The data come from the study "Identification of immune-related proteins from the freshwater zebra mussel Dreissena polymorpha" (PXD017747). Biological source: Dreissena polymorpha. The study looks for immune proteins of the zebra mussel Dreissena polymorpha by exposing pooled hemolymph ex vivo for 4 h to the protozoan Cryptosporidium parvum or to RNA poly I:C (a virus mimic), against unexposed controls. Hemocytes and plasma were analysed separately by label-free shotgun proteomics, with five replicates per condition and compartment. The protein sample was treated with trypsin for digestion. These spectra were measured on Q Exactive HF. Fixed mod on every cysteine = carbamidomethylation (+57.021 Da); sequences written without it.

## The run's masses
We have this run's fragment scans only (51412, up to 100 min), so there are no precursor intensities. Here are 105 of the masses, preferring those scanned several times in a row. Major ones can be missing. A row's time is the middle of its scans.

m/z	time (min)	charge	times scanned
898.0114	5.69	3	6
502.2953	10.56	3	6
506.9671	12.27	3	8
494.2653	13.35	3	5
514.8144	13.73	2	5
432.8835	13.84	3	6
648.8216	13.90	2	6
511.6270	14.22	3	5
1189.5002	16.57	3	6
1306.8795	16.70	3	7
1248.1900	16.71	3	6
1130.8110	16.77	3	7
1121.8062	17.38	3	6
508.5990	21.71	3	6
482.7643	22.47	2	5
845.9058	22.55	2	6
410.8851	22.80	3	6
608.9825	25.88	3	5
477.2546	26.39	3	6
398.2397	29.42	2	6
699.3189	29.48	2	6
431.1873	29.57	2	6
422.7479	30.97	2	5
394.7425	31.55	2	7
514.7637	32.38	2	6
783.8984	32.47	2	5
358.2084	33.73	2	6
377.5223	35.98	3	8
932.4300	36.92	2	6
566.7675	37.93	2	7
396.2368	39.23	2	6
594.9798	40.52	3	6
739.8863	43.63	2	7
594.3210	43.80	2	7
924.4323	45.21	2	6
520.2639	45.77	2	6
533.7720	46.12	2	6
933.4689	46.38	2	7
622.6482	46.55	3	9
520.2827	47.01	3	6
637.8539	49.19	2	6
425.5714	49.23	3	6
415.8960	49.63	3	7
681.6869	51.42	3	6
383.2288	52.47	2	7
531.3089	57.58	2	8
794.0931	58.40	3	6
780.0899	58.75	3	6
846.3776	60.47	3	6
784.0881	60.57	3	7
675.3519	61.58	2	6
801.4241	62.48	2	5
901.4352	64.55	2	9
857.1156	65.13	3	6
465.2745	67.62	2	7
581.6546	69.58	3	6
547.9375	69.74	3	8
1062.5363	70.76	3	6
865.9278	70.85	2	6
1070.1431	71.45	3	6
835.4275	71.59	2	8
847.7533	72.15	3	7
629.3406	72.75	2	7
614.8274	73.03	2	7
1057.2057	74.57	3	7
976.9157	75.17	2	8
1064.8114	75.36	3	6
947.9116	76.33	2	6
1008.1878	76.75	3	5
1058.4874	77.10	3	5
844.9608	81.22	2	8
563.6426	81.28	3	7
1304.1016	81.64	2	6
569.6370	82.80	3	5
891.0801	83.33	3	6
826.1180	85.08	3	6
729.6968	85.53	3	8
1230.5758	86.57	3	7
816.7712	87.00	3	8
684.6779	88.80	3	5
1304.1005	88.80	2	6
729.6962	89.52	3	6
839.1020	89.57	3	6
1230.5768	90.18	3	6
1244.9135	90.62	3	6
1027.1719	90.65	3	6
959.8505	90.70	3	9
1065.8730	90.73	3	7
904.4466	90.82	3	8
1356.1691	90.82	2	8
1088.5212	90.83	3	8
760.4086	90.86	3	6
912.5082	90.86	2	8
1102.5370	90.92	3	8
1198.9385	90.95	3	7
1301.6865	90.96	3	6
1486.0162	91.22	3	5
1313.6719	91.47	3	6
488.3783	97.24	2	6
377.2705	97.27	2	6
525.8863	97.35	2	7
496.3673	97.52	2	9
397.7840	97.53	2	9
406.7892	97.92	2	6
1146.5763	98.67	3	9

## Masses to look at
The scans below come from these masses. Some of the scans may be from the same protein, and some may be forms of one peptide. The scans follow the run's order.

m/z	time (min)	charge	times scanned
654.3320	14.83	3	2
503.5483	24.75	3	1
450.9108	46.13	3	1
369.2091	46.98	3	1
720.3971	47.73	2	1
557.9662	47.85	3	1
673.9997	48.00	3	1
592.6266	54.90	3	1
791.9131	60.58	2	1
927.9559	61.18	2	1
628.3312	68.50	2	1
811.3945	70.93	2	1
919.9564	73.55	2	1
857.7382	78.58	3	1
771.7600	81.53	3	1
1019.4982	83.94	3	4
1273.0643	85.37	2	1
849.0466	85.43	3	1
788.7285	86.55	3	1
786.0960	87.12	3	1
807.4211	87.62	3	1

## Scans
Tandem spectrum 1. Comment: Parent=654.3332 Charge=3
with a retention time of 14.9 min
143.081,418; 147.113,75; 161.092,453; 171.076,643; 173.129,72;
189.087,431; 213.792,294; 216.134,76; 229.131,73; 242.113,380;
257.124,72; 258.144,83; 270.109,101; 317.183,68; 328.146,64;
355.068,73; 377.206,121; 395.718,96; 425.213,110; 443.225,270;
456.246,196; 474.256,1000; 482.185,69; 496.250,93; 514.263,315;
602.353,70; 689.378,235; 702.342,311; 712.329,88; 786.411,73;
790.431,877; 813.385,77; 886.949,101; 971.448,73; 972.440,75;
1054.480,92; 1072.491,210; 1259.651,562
Marked peaks: 474.256 -> y4 | 790.431 -> y7 | 171.076 -> b2-H2O | 1259.651 -> y12 | 161.092 -> a2 | 189.087 -> b2 | 242.113 -> b3-H2O | 702.342 -> b8 | 689.378 -> y6 | 1072.491 -> b12 | 456.246 -> y4-H2O | 377.206 -> y3 | 270.109 -> int PGD | 886.949 -> y18 2+ | 395.718 -> y7 2+ | 1054.480 -> b12-H2O | 258.144 -> y2-H2O | 216.134 -> int SK | 147.113 -> y1 | 971.448 -> b11 | 257.124 -> int AGGA | 602.353 -> y5 | 317.183 -> int TSK
Peptide call: STAGGAKEPGDTVTSKPTEK
Conf.: near certain
Protein: Coatomer subunit gamma (DPMN_129937, A0A9D4JYQ5)

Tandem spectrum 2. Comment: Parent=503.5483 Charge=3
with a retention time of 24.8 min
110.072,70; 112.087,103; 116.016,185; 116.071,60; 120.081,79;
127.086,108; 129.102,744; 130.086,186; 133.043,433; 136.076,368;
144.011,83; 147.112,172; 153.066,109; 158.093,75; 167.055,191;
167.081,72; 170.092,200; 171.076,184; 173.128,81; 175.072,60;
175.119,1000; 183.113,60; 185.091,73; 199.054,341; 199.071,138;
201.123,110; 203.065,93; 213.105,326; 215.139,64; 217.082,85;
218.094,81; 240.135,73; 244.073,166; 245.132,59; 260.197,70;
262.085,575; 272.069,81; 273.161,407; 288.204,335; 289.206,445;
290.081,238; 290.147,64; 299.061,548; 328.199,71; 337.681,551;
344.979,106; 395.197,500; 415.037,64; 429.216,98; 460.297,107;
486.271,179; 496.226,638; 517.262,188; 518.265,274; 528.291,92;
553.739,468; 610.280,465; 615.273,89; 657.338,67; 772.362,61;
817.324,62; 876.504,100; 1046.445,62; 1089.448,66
Marked peaks: 175.119 -> y1 | 496.226 -> y8 2+ | 262.085 -> a2 | 337.681 -> y5 2+ | 395.197 -> y6 2+ | 553.739 -> y9 2+ | 610.280 -> y10 2+ | 133.043 -> a1 | 273.161 -> y4 2+ | 290.081 -> b2 | 112.087 -> imm. R-NH3 | 429.216 -> y3-NH3 | 203.065 -> int DS | 528.291 -> y4-NH3 | 272.069 -> b2-H2O | 158.093 -> y1-NH3 | 657.338 -> y5-NH3 | 1089.448 -> y9-NH3 | 290.147 -> y2 | 772.362 -> y6-NH3 | 175.072 -> int DS-CO
Peptide call: CELDSDDEVRDR
Conf.: near certain
Protein: Coatomer subunit gamma (DPMN_129937, A0A9D4JYQ5)

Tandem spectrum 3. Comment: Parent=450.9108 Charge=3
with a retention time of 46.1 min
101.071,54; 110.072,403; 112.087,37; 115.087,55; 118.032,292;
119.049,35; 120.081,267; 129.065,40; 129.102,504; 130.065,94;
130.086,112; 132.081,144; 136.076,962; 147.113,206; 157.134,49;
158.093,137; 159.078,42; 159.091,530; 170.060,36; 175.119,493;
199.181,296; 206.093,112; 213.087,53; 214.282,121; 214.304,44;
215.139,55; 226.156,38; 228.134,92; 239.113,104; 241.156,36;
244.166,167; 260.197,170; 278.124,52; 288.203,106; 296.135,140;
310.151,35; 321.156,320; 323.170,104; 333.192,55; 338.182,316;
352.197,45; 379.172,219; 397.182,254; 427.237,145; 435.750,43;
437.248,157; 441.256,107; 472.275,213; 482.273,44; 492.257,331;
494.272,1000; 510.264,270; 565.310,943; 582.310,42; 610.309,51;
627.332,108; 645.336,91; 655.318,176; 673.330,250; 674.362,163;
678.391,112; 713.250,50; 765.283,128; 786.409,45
Marked peaks: 494.272 -> y4 | 136.076 -> imm. Y | 565.310 -> y5 | 175.119 -> y1 | 110.072 -> imm. H | 492.257 -> b5-H2O | 321.156 -> y2-NH3 | 338.182 -> y2 | 510.264 -> b5 | 397.182 -> b4 | 673.330 -> b6 | 379.172 -> b4-H2O | 655.318 -> b6-H2O | 437.248 -> y3 | 296.135 -> b3 | 158.093 -> y1-NH3 | 678.391 -> y6 | 239.113 -> int HT | 228.134 -> int AGV | 645.336 -> a6 | 215.139 -> int TL | 101.071 -> int AG-CO | 278.124 -> b3-H2O | 786.409 -> b7 | 352.197 -> int HTL | 482.273 -> a5 | 159.078 -> b2 | 129.065 -> int AG | 112.087 -> imm. R-NH3 | 310.151 -> int AHT
Peptide call: SAHTLYLAGVYR
Conf.: near certain
Protein: Coatomer subunit gamma (DPMN_129937, A0A9D4JYQ5)

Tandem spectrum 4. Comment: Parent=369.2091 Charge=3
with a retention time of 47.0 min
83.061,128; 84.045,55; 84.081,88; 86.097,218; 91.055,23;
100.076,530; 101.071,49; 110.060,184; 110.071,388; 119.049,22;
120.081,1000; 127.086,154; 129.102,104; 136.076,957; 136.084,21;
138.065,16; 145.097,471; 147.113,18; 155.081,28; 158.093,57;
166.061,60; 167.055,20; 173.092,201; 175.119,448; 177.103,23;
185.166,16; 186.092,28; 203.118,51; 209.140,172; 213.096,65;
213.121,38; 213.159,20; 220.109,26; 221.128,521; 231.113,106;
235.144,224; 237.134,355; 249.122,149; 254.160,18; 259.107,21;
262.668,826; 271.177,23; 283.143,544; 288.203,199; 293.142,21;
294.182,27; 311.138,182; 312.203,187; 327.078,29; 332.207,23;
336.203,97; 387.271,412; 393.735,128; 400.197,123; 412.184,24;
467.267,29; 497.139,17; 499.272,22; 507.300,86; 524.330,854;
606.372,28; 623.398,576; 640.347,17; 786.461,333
Marked peaks: 120.081 -> imm. F | 136.076 -> imm. Y | 524.330 -> y4 | 262.668 -> y4 2+ | 623.398 -> y5 | 283.143 -> int FY-CO | 221.128 -> int TF-CO | 145.097 -> a2 | 175.119 -> y1 | 387.271 -> y3 | 110.071 -> imm. H | 237.134 -> int VH | 786.461 -> y6 | 86.097 -> imm. L/I | 173.092 -> b2 | 288.203 -> y2 | 312.203 -> y5 2+ | 311.138 -> int FY | 209.140 -> int VH-CO | 249.122 -> int TF | 393.735 -> y6 2+ | 400.197 -> int YVH | 231.113 -> int TF-H2O | 336.203 -> int VHV | 507.300 -> y4-NH3 | 158.093 -> y1-NH3 | 467.267 -> y7 2+ | 606.372 -> y5-NH3 | 155.081 -> b2-H2O | 412.184 -> int TFY | 271.177 -> y2-NH3 | 213.159 -> int VL | 185.166 -> int VL-CO
Peptide call: ATFYVHVLR
Conf.: near certain
Protein: Coatomer subunit gamma (DPMN_129937, A0A9D4JYQ5)

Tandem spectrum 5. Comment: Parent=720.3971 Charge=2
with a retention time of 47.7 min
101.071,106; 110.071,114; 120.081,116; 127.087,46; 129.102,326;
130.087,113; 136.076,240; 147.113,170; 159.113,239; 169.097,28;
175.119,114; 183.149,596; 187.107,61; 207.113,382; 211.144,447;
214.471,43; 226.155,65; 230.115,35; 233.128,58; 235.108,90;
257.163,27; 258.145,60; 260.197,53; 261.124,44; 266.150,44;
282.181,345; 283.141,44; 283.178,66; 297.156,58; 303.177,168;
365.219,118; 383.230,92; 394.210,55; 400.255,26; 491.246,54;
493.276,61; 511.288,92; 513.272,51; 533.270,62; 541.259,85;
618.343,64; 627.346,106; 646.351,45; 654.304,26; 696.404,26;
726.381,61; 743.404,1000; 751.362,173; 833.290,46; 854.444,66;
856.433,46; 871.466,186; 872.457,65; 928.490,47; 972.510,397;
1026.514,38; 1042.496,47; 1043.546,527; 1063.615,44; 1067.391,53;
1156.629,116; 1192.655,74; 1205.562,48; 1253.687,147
Marked peaks: 743.404 -> y6 | 183.149 -> int PL-CO | 1043.546 -> y9 | 211.144 -> int PL | 972.510 -> y8 | 282.181 -> int PLA | 159.113 -> a2 | 871.466 -> y7 | 303.177 -> y2 | 1253.687 -> y11 | 1156.629 -> y10 | 175.119 -> y1 | 627.346 -> y11 2+ | 101.071 -> imm. Q | 511.288 -> int PLATQ | 383.230 -> int PLAT | 854.444 -> y7-NH3 | 618.343 -> y11-H2O 2+ | 533.270 -> y4 | 726.381 -> y6-NH3 | 187.107 -> b2 | 513.272 -> y9-H2O 2+ | 646.351 -> y5 | 266.150 -> b3-H2O | 1026.514 -> y9-NH3 | 230.115 -> int TQ | 169.097 -> b2-H2O
Peptide call: SVPLATQPLTEQR
Conf.: near certain
Protein: Coatomer subunit gamma (DPMN_129937, A0A9D4JYQ5)

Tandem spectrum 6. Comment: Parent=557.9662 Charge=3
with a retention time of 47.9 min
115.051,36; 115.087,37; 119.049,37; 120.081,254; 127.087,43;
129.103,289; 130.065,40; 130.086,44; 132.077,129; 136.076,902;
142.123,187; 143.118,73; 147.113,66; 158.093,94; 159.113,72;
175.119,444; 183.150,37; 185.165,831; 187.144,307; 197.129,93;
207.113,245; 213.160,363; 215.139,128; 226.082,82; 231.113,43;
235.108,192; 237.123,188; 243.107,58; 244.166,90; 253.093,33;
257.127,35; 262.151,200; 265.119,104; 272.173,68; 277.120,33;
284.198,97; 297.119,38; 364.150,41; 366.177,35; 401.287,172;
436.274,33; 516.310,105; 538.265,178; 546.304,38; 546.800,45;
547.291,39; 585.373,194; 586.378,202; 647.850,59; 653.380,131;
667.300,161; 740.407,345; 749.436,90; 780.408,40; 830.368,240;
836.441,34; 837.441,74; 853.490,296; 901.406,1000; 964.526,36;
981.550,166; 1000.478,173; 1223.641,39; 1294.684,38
Marked peaks: 136.076 -> imm. Y | 175.119 -> y1 | 740.407 -> y6 | 187.144 -> a2 | 853.490 -> y7 | 401.287 -> y3 | 981.550 -> y8 | 653.380 -> y5 | 215.139 -> b2 | 516.310 -> y4 | 158.093 -> y1-NH3 | 197.129 -> b2-H2O | 647.850 -> y11 2+ | 546.800 -> y9-NH3 2+ | 1223.641 -> y10 | 546.304 -> y9-H2O 2+ | 1294.684 -> y11 | 964.526 -> y8-NH3 | 366.177 -> int HDL | 836.441 -> precursor 2+
Peptide call: ITYANQQLSHDLIR
Conf.: near certain
Protein: PH domain-containing protein (DPMN_093369, A0A9D4L416)

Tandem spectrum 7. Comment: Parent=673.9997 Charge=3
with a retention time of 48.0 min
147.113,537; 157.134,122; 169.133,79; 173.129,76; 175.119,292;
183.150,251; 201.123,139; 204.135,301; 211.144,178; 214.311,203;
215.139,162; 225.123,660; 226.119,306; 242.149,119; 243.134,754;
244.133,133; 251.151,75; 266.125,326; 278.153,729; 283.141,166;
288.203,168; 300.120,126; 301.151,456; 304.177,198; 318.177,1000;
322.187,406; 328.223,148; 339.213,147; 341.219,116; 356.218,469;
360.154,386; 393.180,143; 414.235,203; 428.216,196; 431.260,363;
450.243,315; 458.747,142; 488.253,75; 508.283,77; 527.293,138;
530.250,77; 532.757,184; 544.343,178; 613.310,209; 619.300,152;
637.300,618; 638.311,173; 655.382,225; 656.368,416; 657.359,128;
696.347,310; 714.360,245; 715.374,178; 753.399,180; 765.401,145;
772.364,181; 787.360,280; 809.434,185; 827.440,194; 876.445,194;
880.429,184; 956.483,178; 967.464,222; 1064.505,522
Marked peaks: 278.153 -> y2 | 637.300 -> y5 | 147.113 -> y1 | 1064.505 -> y9 | 322.187 -> b3 | 360.154 -> int PFD | 450.243 -> b4 | 696.347 -> b6-H2O | 714.360 -> b6 | 967.464 -> y8 | 613.310 -> b5 | 304.177 -> b3-H2O | 428.216 -> int PSDK | 827.440 -> b7 | 809.434 -> b7-H2O | 880.429 -> y7 | 532.757 -> y9 2+ | 956.483 -> b8 | 765.401 -> y6 | 393.180 -> y3 | 300.120 -> int PSD | 157.134 -> a2 | 488.253 -> int DKPF
Peptide call: ALHQYTLEPSDKPFDMK
Conf.: near certain
Protein: Coatomer subunit gamma (DPMN_129937, A0A9D4JYQ5)

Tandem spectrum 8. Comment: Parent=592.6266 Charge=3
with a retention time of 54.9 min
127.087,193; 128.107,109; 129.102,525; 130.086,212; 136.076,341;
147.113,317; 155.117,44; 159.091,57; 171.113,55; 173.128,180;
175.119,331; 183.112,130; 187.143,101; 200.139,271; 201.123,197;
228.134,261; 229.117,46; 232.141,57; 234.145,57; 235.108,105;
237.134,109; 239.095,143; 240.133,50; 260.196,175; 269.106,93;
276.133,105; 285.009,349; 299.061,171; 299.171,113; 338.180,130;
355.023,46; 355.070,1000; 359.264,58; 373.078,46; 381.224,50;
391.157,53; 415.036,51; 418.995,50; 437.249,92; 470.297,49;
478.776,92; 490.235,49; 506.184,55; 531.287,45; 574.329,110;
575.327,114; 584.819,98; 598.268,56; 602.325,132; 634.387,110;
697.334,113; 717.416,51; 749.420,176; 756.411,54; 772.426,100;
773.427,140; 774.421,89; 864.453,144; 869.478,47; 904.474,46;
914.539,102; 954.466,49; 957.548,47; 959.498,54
Marked peaks: 129.102 -> y1-H2O | 147.113 -> y1 | 130.086 -> y1-NH3 | 201.123 -> b2 | 173.128 -> a2 | 749.420 -> y6 | 260.196 -> y2 | 864.453 -> y7 | 338.180 -> int TVH | 183.112 -> b2-H2O | 697.334 -> b6 | 634.387 -> y5 | 437.249 -> b4 | 359.264 -> y3 | 506.184 -> int DDFQ | 391.157 -> int DFQ | 470.297 -> y4-NH3
Peptide call: VTVHMENTDDFQVLK
Conf.: near certain
Protein: Coatomer subunit gamma (DPMN_129937, A0A9D4JYQ5)

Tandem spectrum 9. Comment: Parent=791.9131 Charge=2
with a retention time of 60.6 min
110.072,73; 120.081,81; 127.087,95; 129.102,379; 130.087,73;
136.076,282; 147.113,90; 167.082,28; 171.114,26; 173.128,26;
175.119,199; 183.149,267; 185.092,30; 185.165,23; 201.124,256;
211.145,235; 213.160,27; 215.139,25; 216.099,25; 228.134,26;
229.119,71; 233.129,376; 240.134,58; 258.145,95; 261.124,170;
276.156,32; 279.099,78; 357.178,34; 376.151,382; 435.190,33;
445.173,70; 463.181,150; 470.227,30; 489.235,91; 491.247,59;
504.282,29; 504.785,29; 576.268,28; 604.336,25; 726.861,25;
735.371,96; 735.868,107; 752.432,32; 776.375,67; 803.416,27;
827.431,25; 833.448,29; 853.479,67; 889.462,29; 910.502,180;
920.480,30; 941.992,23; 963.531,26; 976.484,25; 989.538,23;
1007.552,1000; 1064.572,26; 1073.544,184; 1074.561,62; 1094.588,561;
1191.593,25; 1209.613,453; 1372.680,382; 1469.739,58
Marked peaks: 1007.552 -> y9 | 1094.588 -> y10 | 1209.613 -> y11 | 376.151 -> int PYD | 1372.680 -> y12 | 233.129 -> int PY-CO | 136.076 -> imm. Y | 183.149 -> a2 | 211.145 -> b2 | 175.119 -> y1 | 910.502 -> y8 | 261.124 -> int PY | 463.181 -> int PYDS | 735.868 -> y13 2+ isotope | 735.371 -> y13 2+ | 489.235 -> b4 | 279.099 -> int YD | 853.479 -> y7 | 1469.739 -> y13 | 357.178 -> int PGTT | 752.432 -> y6 | 185.092 -> int SP | 504.785 -> y9 2+ isotope | 504.282 -> y9 2+ | 167.082 -> int SP-H2O | 576.268 -> b5 | 213.160 -> int LV | 215.139 -> int TL | 1191.593 -> y11-H2O | 726.861 -> y13-NH3 2+ | 185.165 -> int LV-CO | 989.538 -> y9-H2O
Peptide call: LPYDSPGTTYTLVR
Conf.: near certain
Protein: Coatomer subunit gamma (DPMN_129937, A0A9D4JYQ5)

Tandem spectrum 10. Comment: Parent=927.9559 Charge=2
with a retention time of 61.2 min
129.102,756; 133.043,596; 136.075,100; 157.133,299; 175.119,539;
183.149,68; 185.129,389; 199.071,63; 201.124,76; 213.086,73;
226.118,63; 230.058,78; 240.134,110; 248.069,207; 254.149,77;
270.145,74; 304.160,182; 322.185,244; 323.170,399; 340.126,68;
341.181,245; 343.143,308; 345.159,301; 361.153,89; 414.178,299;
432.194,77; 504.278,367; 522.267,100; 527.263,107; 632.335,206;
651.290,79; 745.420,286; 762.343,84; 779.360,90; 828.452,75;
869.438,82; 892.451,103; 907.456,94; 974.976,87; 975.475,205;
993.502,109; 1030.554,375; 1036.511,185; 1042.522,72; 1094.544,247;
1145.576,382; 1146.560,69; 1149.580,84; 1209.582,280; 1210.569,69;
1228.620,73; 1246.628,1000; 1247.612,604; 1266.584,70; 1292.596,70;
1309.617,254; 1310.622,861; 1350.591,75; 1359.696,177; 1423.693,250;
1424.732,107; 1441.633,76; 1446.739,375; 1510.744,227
Marked peaks: 1246.628 -> y11-CH4SO | 1310.622 -> y11 | 133.043 -> imm. C(cam) | 175.119 -> y1 | 185.129 -> b2 | 1145.576 -> y10-CH4SO | 1030.554 -> y9-CH4SO | 1446.739 -> y13-CH4SO | 504.278 -> y4 | 343.143 -> int LCS-H2O | 345.159 -> b3 | 414.178 -> b4-H2O | 157.133 -> a2 | 745.420 -> y6 | 1209.582 -> y10 | 1423.693 -> y12 | 1094.544 -> y9 | 1510.744 -> y13 | 632.335 -> y5 | 304.160 -> y2 | 993.502 -> y8 | 527.263 -> b5-H2O | 892.451 -> y7 | 361.153 -> int LCS | 432.194 -> b4 | 828.452 -> y7-CH4SO
Peptide call: ALCSITDTTM(ox)LQSIER
Conf.: very likely
Protein: Coatomer subunit gamma (DPMN_129937, A0A9D4JYQ5)

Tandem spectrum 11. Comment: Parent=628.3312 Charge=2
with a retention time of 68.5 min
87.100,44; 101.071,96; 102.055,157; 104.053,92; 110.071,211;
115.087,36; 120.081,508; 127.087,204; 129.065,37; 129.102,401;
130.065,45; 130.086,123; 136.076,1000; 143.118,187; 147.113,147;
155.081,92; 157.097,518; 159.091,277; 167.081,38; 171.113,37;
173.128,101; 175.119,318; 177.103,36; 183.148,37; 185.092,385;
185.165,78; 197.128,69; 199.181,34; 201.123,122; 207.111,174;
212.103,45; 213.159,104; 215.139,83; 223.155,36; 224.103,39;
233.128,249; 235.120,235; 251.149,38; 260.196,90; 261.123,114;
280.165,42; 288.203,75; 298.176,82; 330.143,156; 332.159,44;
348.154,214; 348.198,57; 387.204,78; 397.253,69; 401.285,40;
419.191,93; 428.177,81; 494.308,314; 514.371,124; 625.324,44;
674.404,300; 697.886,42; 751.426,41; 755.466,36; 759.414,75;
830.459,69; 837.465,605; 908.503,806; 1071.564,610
Marked peaks: 136.076 -> imm. Y | 908.503 -> y7 | 1071.564 -> y8 | 837.465 -> y6 | 157.097 -> a2 | 185.092 -> b2 | 175.119 -> y1 | 674.404 -> y5 | 233.128 -> int PY-CO | 348.154 -> b3 | 330.143 -> b3-H2O | 514.371 -> y4 | 261.123 -> int PY | 419.191 -> b4 | 387.204 -> int CLL | 288.203 -> y2 | 332.159 -> int PYA | 401.285 -> y3 | 167.081 -> b2-H2O
Peptide call: SPYAYCLLIR
Conf.: near certain
Protein: Coatomer subunit gamma (DPMN_129937, A0A9D4JYQ5)

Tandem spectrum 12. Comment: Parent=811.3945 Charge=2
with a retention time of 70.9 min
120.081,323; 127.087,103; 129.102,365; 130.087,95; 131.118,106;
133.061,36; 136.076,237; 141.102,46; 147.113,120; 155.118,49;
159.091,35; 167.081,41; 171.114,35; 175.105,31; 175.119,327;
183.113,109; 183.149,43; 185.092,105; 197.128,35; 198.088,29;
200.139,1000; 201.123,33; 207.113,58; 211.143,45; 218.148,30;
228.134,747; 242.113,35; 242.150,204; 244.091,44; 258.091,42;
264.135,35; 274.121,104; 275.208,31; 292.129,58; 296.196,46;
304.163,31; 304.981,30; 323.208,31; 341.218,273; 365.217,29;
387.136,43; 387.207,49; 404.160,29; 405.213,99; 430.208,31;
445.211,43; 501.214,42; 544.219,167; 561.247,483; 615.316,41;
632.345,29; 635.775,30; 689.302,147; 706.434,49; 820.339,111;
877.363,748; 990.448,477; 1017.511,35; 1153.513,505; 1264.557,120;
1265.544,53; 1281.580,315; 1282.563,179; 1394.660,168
Marked peaks: 200.139 -> a2 | 877.363 -> y7 | 228.134 -> b2 | 1153.513 -> y9 | 561.247 -> y4 | 990.448 -> y8 | 175.119 -> y1 | 1281.580 -> y10 | 341.218 -> b3 | 136.076 -> imm. Y | 242.150 -> int IQ | 1394.660 -> y11 | 544.219 -> y4-NH3 | 689.302 -> y5 | 1264.557 -> y10-NH3 | 820.339 -> y6 | 405.213 -> int IQY | 292.129 -> int QY | 387.136 -> int PCE | 258.091 -> int PC | 615.316 -> b5-NH3 | 264.135 -> int QY-CO | 171.114 -> int LG | 323.208 -> b3-H2O | 304.163 -> y2 | 632.345 -> b5
Peptide call: NIIQYLGMQPCER
Conf.: near certain
Protein: Coatomer subunit gamma (DPMN_129937, A0A9D4JYQ5)

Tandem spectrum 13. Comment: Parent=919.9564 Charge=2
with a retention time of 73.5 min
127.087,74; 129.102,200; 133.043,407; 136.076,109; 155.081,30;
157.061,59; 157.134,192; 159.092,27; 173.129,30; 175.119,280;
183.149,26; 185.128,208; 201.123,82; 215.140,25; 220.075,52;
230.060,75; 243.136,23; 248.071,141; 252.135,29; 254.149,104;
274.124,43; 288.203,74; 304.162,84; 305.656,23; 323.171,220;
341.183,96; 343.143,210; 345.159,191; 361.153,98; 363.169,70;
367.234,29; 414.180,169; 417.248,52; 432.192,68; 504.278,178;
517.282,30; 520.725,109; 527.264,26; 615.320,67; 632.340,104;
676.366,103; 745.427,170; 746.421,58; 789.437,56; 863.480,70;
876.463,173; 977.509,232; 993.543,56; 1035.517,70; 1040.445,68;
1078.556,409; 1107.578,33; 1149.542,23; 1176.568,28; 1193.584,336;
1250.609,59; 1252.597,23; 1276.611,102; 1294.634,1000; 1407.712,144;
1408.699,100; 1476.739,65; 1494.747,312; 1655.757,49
Against scan 10, the neutral mass is about 16.00 Da lighter. Shared peaks include that scan's b2, b3, b4, y1, y2, y4, y5 and y6. Shifted by that mass: that scan's y7 to 876.463, y8 to 977.509, y9 to 1078.556, y10 to 1193.584, y11 to 1294.634.
Marked peaks: 1294.634 -> y11 | 1078.556 -> y9 | 133.043 -> imm. C(cam) | 1193.584 -> y10 | 1494.747 -> y13 | 175.119 -> y1 | 977.509 -> y8 | 343.143 -> int LCS-H2O | 185.128 -> b2 | 157.134 -> a2 | 345.159 -> b3 | 504.278 -> y4 | 876.463 -> y7 | 745.427 -> y6 | 414.180 -> b4-H2O | 1407.712 -> y12 | 248.071 -> int CS | 632.340 -> y5 | 1276.611 -> y11-H2O | 361.153 -> int LCS | 304.162 -> y2 | 201.123 -> int SI | 230.060 -> int CS-H2O | 432.192 -> b4 | 1476.739 -> y13-H2O | 220.075 -> int CS-CO | 417.248 -> y3 | 274.124 -> int LC | 173.129 -> int SI-CO | 1176.568 -> y10-NH3 | 527.264 -> b5-H2O | 215.140 -> int IT | 243.136 -> int IE
Peptide call: ALCSITDTTMLQSIER
Conf.: near certain
Protein: Coatomer subunit gamma (DPMN_129937, A0A9D4JYQ5)

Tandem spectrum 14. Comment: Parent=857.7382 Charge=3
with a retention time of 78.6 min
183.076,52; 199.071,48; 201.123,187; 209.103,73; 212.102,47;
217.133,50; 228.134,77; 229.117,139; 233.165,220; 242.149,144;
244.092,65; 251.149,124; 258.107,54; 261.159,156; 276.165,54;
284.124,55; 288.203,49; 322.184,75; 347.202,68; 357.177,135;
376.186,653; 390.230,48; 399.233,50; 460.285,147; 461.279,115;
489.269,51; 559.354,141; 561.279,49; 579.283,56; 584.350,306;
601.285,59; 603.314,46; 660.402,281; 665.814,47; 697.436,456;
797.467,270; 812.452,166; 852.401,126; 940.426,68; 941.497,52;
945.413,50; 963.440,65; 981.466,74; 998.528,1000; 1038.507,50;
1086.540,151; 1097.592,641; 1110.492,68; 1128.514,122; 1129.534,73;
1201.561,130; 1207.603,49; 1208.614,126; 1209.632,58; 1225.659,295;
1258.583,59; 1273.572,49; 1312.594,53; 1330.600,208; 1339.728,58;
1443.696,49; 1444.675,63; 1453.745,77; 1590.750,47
Marked peaks: 660.402 -> y6 | 797.467 -> y7 | 1330.600 -> y11 | 1086.540 -> y9 | 460.285 -> y4 | 242.149 -> int AGL | 559.354 -> y5 | 1201.561 -> y10 | 852.401 -> b8 | 1128.514 -> b10 | 322.184 -> int LAH | 940.426 -> y15 2+ | 347.202 -> y3 | 1110.492 -> b10-H2O | 963.440 -> b9-H2O | 601.285 -> y10 2+ | 579.283 -> b6 | 258.107 -> b3 | 276.165 -> y2 | 1312.594 -> y11-H2O | 183.076 -> b2-H2O | 399.233 -> y7 2+ | 561.279 -> b6-H2O | 1443.696 -> y12 | 390.230 -> y7-H2O 2+ | 665.814 -> y11 2+ | 1590.750 -> y13
Peptide call: EAGLAHLCEFIEDCEHTVLATR
Conf.: near certain
Protein: Coatomer subunit gamma (DPMN_129937, A0A9D4JYQ5)

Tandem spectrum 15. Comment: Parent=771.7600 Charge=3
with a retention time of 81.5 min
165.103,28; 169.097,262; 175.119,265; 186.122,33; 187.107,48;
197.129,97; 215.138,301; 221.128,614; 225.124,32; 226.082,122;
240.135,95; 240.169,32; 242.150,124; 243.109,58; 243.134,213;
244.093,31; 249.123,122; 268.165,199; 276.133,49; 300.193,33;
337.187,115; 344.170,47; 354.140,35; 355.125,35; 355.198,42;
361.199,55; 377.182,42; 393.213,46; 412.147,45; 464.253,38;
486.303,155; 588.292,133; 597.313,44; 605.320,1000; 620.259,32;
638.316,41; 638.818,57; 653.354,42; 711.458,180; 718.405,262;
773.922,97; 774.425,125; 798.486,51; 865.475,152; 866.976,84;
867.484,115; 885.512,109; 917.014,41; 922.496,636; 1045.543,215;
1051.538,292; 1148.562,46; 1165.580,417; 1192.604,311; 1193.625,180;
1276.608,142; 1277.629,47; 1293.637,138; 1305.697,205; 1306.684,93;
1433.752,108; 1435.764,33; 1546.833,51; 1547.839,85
Marked peaks: 1192.604 -> y10 | 215.138 -> a2 | 175.119 -> y1 | 1045.543 -> y9 | 243.134 -> b2 | 1305.697 -> y11 | 268.165 -> int PAV | 711.458 -> y6 | 486.303 -> y4 | 588.292 -> y10-NH3 2+ | 774.425 -> y13 2+ isotope | 867.484 -> y15 2+ isotope | 885.512 -> y8 | 1433.752 -> y12 | 773.922 -> y13 2+ | 240.135 -> int APA | 1547.839 -> y13 isotope | 866.976 -> y15 2+ | 798.486 -> y7 | 1546.833 -> y13 | 393.213 -> b4-H2O | 653.354 -> y11 2+ | 355.198 -> int PAVS | 464.253 -> b5-H2O | 186.122 -> y3-H2O 2+ | 300.193 -> int SVL | 225.124 -> b2-H2O
Peptide call: ELAPAVSVLQLFCSSPKPTLR
Conf.: near certain
Protein: Coatomer subunit gamma (DPMN_129937, A0A9D4JYQ5)
Likely also present: TFQNEGFLPFWR/2 at m/z 771.38, with 249.123 -> b2 | 361.199 -> y2 | 377.182 -> b3 | 605.320 -> y4 | 718.405 -> y5 | 865.475 -> y6 | 922.496 -> y7 | 1051.538 -> y8 | 1165.580 -> y9 | 1293.637 -> y10

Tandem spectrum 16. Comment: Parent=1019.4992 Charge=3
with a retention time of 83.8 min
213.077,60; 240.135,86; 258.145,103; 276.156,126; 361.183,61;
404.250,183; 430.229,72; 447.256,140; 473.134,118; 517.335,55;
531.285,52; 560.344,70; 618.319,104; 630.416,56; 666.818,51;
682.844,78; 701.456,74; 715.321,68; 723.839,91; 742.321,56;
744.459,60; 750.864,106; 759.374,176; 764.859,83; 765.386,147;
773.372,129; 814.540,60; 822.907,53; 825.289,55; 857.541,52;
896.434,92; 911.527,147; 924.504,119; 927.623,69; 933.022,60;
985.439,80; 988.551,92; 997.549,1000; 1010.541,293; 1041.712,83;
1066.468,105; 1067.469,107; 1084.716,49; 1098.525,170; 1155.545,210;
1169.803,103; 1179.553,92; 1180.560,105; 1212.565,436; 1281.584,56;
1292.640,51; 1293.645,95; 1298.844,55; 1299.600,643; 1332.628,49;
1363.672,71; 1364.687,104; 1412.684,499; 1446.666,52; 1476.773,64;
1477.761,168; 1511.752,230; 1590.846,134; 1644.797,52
Marked peaks: none
Peptide call: not identified

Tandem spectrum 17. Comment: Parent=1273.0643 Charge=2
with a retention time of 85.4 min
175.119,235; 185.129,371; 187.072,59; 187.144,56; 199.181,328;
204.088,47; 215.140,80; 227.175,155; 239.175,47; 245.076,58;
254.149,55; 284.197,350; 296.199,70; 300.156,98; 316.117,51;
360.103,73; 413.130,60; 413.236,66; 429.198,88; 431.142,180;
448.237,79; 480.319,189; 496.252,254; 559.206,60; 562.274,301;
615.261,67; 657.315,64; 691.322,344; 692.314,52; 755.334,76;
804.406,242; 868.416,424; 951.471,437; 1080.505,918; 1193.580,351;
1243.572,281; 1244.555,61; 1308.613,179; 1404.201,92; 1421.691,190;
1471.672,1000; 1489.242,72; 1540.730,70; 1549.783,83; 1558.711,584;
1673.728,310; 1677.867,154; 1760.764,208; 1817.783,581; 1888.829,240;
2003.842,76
Marked peaks: 1471.672 -> y11 | 1080.505 -> y8 | 1558.711 -> y12 | 1817.783 -> y15 | 951.471 -> y7 | 185.129 -> int IA | 691.322 -> y5 | 199.181 -> a2 | 1673.728 -> y13 | 562.274 -> y4 | 1243.572 -> y9 | 804.406 -> y6 | 1888.829 -> y16 | 175.119 -> y1 | 1760.764 -> y14 | 431.142 -> int ADED | 227.175 -> b2 | 300.156 -> int IAD | 429.198 -> int IADE | 448.237 -> y3 | 2003.842 -> y17 | 360.103 -> int DED | 413.236 -> b4 | 657.315 -> b6 | 187.072 -> int AD | 245.076 -> int DE | 316.117 -> int ADE
Peptide call: LIADEDAGSDSPMYEFIENCLR
Conf.: near certain
Protein: Coatomer subunit gamma (DPMN_129937, A0A9D4JYQ5)

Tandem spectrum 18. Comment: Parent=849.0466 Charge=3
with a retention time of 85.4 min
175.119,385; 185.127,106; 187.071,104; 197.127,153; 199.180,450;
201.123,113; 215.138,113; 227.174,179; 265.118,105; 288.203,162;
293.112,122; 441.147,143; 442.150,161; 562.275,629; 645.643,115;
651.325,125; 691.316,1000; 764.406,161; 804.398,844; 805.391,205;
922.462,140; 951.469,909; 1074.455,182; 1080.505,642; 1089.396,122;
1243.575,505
The same neutral mass as scan 17, in a different charge state and at about the same time. Shared peaks include that scan's b2, y1, y4, y5, y6, y7, y8 and y9.
Marked peaks: 691.316 -> y5 | 951.469 -> y7 | 804.398 -> y6 | 1080.505 -> y8 | 562.275 -> y4 | 1243.575 -> y9 | 199.180 -> a2 | 175.119 -> y1 | 1074.455 -> b11 | 227.174 -> b2 | 288.203 -> y2 | 293.112 -> int YE | 185.127 -> int IA | 265.118 -> int YE-CO | 187.071 -> int AD
Peptide call: LIADEDAGSDSPMYEFIENCLR
Conf.: very likely
Protein: Coatomer subunit gamma (DPMN_129937, A0A9D4JYQ5)

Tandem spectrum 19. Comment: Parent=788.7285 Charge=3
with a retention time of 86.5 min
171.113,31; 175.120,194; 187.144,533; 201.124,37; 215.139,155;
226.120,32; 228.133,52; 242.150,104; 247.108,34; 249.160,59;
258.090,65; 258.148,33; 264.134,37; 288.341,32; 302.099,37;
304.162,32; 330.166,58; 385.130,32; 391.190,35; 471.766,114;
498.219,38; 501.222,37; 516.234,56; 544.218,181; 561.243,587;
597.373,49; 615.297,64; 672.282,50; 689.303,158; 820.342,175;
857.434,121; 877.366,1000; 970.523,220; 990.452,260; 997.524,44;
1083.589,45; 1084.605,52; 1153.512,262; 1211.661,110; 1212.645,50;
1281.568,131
Relative to scan 12, the neutral mass is about 742.39 Da heavier. Shared peaks include scan 12's y2, y4, y5, y6, y7, y8, y9 and y10. Moved by the same mass: that scan's b2 to 970.523 (b9 here).
Marked peaks: 877.366 -> y7 | 561.243 -> y4 | 187.144 -> a2 | 1153.512 -> y9 | 990.452 -> y8 | 970.523 -> b9 | 175.120 -> y1 | 544.218 -> y4-NH3 | 820.342 -> y6 | 689.303 -> y5 | 215.139 -> b2 | 1281.568 -> y10 | 857.434 -> b8 | 1211.661 -> b11 | 242.150 -> int IQ | 258.090 -> int PC | 615.297 -> b6 | 330.166 -> b3 | 516.234 -> b5 | 228.133 -> int NI | 672.282 -> y5-NH3 | 498.219 -> b5-H2O | 302.099 -> int DDA | 304.162 -> y2 | 226.120 -> int QP | 171.113 -> int AV
Peptide call: TLDDAVKNIIQYLGMQPCER
Conf.: near certain
Protein: Coatomer subunit gamma (DPMN_129937, A0A9D4JYQ5)

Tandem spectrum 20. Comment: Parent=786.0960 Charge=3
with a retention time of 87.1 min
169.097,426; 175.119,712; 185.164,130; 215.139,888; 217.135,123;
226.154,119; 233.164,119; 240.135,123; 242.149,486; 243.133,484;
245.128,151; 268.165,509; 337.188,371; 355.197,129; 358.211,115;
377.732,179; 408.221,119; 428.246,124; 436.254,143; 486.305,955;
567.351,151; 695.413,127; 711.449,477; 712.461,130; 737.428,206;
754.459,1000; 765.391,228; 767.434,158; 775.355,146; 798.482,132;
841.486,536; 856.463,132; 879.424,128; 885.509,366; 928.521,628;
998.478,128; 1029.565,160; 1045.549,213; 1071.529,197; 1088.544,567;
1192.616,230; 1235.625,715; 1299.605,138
Marked peaks: 754.459 -> y6 | 486.305 -> y4 | 215.139 -> a2 | 1235.625 -> y10 | 175.119 -> y1 | 928.521 -> y8 | 1088.544 -> y9 | 841.486 -> y7 | 268.165 -> int PAV | 242.149 -> int LQ | 243.133 -> b2 | 169.097 -> int AP | 737.428 -> y6-NH3 | 1071.529 -> y9-NH3 | 377.732 -> y6 2+ | 767.434 -> b8 | 567.351 -> int PAVSVL | 355.197 -> int PAVS | 240.135 -> int APA
Peptide call: ELAPAVSVLQLFCSSPK(carb)PTLR
Conf.: toss-up
Protein: Coatomer subunit gamma (DPMN_129937, A0A9D4JYQ5), if the peptide is right

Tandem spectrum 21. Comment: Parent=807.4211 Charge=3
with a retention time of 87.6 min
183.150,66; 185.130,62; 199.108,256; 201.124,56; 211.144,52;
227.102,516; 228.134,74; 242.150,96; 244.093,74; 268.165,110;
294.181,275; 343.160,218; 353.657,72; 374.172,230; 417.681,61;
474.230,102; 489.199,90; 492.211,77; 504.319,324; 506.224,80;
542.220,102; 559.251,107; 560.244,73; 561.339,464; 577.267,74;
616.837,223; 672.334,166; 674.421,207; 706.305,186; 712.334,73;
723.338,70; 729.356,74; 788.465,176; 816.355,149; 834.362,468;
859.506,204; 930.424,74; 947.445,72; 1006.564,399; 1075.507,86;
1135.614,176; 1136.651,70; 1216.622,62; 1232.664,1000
Marked peaks: 1232.664 -> y11 | 227.102 -> int PE | 834.362 -> b7 | 561.339 -> y5 | 1006.564 -> y9 | 504.319 -> y4 | 294.181 -> y2 | 199.108 -> int PE-CO | 374.172 -> int PEF | 616.837 -> y11 2+ | 343.160 -> b3 | 674.421 -> y6 | 859.506 -> y8 | 706.305 -> b6 | 1135.614 -> y10 | 788.465 -> y7 | 672.334 -> int PEFANL | 816.355 -> b7-H2O | 268.165 -> int GIP | 559.251 -> b5-H2O | 242.150 -> int QL | 489.199 -> b4-NH3 | 1075.507 -> b10 | 506.224 -> b4 | 492.211 -> int YAEQ | 577.267 -> b5 | 244.093 -> b2 | 228.134 -> int NL | 930.424 -> b8-NH3 | 947.445 -> b8 | 183.150 -> int IP-CO | 185.130 -> int LA | 211.144 -> int IP
Peptide call: QDVYAEQLAGIPEFANLGPLFK
Conf.: near certain
Protein: Coatomer subunit gamma (DPMN_129937, A0A9D4JYQ5)

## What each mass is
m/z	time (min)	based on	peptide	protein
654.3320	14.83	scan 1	STAGGAKEPGDTVTSKPTEK	Coatomer subunit gamma (A0A9D4JYQ5)
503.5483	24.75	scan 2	CELDSDDEVRDR	Coatomer subunit gamma (A0A9D4JYQ5)
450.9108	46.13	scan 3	SAHTLYLAGVYR	Coatomer subunit gamma (A0A9D4JYQ5)
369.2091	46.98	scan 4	ATFYVHVLR	Coatomer subunit gamma (A0A9D4JYQ5)
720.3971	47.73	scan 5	SVPLATQPLTEQR	Coatomer subunit gamma (A0A9D4JYQ5)
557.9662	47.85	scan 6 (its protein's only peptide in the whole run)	ITYANQQLSHDLIR	PH domain-containing protein (A0A9D4L416) (rests on one peptide)
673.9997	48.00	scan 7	ALHQYTLEPSDKPFDMK	Coatomer subunit gamma (A0A9D4JYQ5)
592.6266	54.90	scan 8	VTVHMENTDDFQVLK	Coatomer subunit gamma (A0A9D4JYQ5)
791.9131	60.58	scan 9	LPYDSPGTTYTLVR	Coatomer subunit gamma (A0A9D4JYQ5)
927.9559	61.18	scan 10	ALCSITDTTM(ox)LQSIER	Coatomer subunit gamma (A0A9D4JYQ5)
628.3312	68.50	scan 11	SPYAYCLLIR	Coatomer subunit gamma (A0A9D4JYQ5)
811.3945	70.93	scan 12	NIIQYLGMQPCER	Coatomer subunit gamma (A0A9D4JYQ5)
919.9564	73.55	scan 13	ALCSITDTTMLQSIER	Coatomer subunit gamma (A0A9D4JYQ5)
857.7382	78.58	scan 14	EAGLAHLCEFIEDCEHTVLATR	Coatomer subunit gamma (A0A9D4JYQ5)
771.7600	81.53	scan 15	ELAPAVSVLQLFCSSPKPTLR	Coatomer subunit gamma (A0A9D4JYQ5)
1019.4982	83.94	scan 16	unlabelled	-
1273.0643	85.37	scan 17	LIADEDAGSDSPMYEFIENCLR	Coatomer subunit gamma (A0A9D4JYQ5)
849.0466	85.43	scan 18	LIADEDAGSDSPMYEFIENCLR	Coatomer subunit gamma (A0A9D4JYQ5)
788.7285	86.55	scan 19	TLDDAVKNIIQYLGMQPCER	Coatomer subunit gamma (A0A9D4JYQ5)
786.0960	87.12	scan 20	ELAPAVSVLQLFCSSPK(carb)PTLR (only a guess)	Coatomer subunit gamma (A0A9D4JYQ5), if the peptide is right
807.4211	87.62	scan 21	QDVYAEQLAGIPEFANLGPLFK	Coatomer subunit gamma (A0A9D4JYQ5)

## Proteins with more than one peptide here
- Scans 1, 2, 3, 4, 5, 7, 8, 9, 10, 11, 12, 13, 14, 15, 17, 18, 19 and 21: 16 peptides of Coatomer subunit gamma (DPMN_129937, A0A9D4JYQ5). These scans cover residues 75-90, 173-182, 187-208, 232-252, 381-402, 464-484, 509-558, 564-585, 631-645, 652-665, 749-768 and 777-788 of its 828 residues. Scan 20 may belong here too.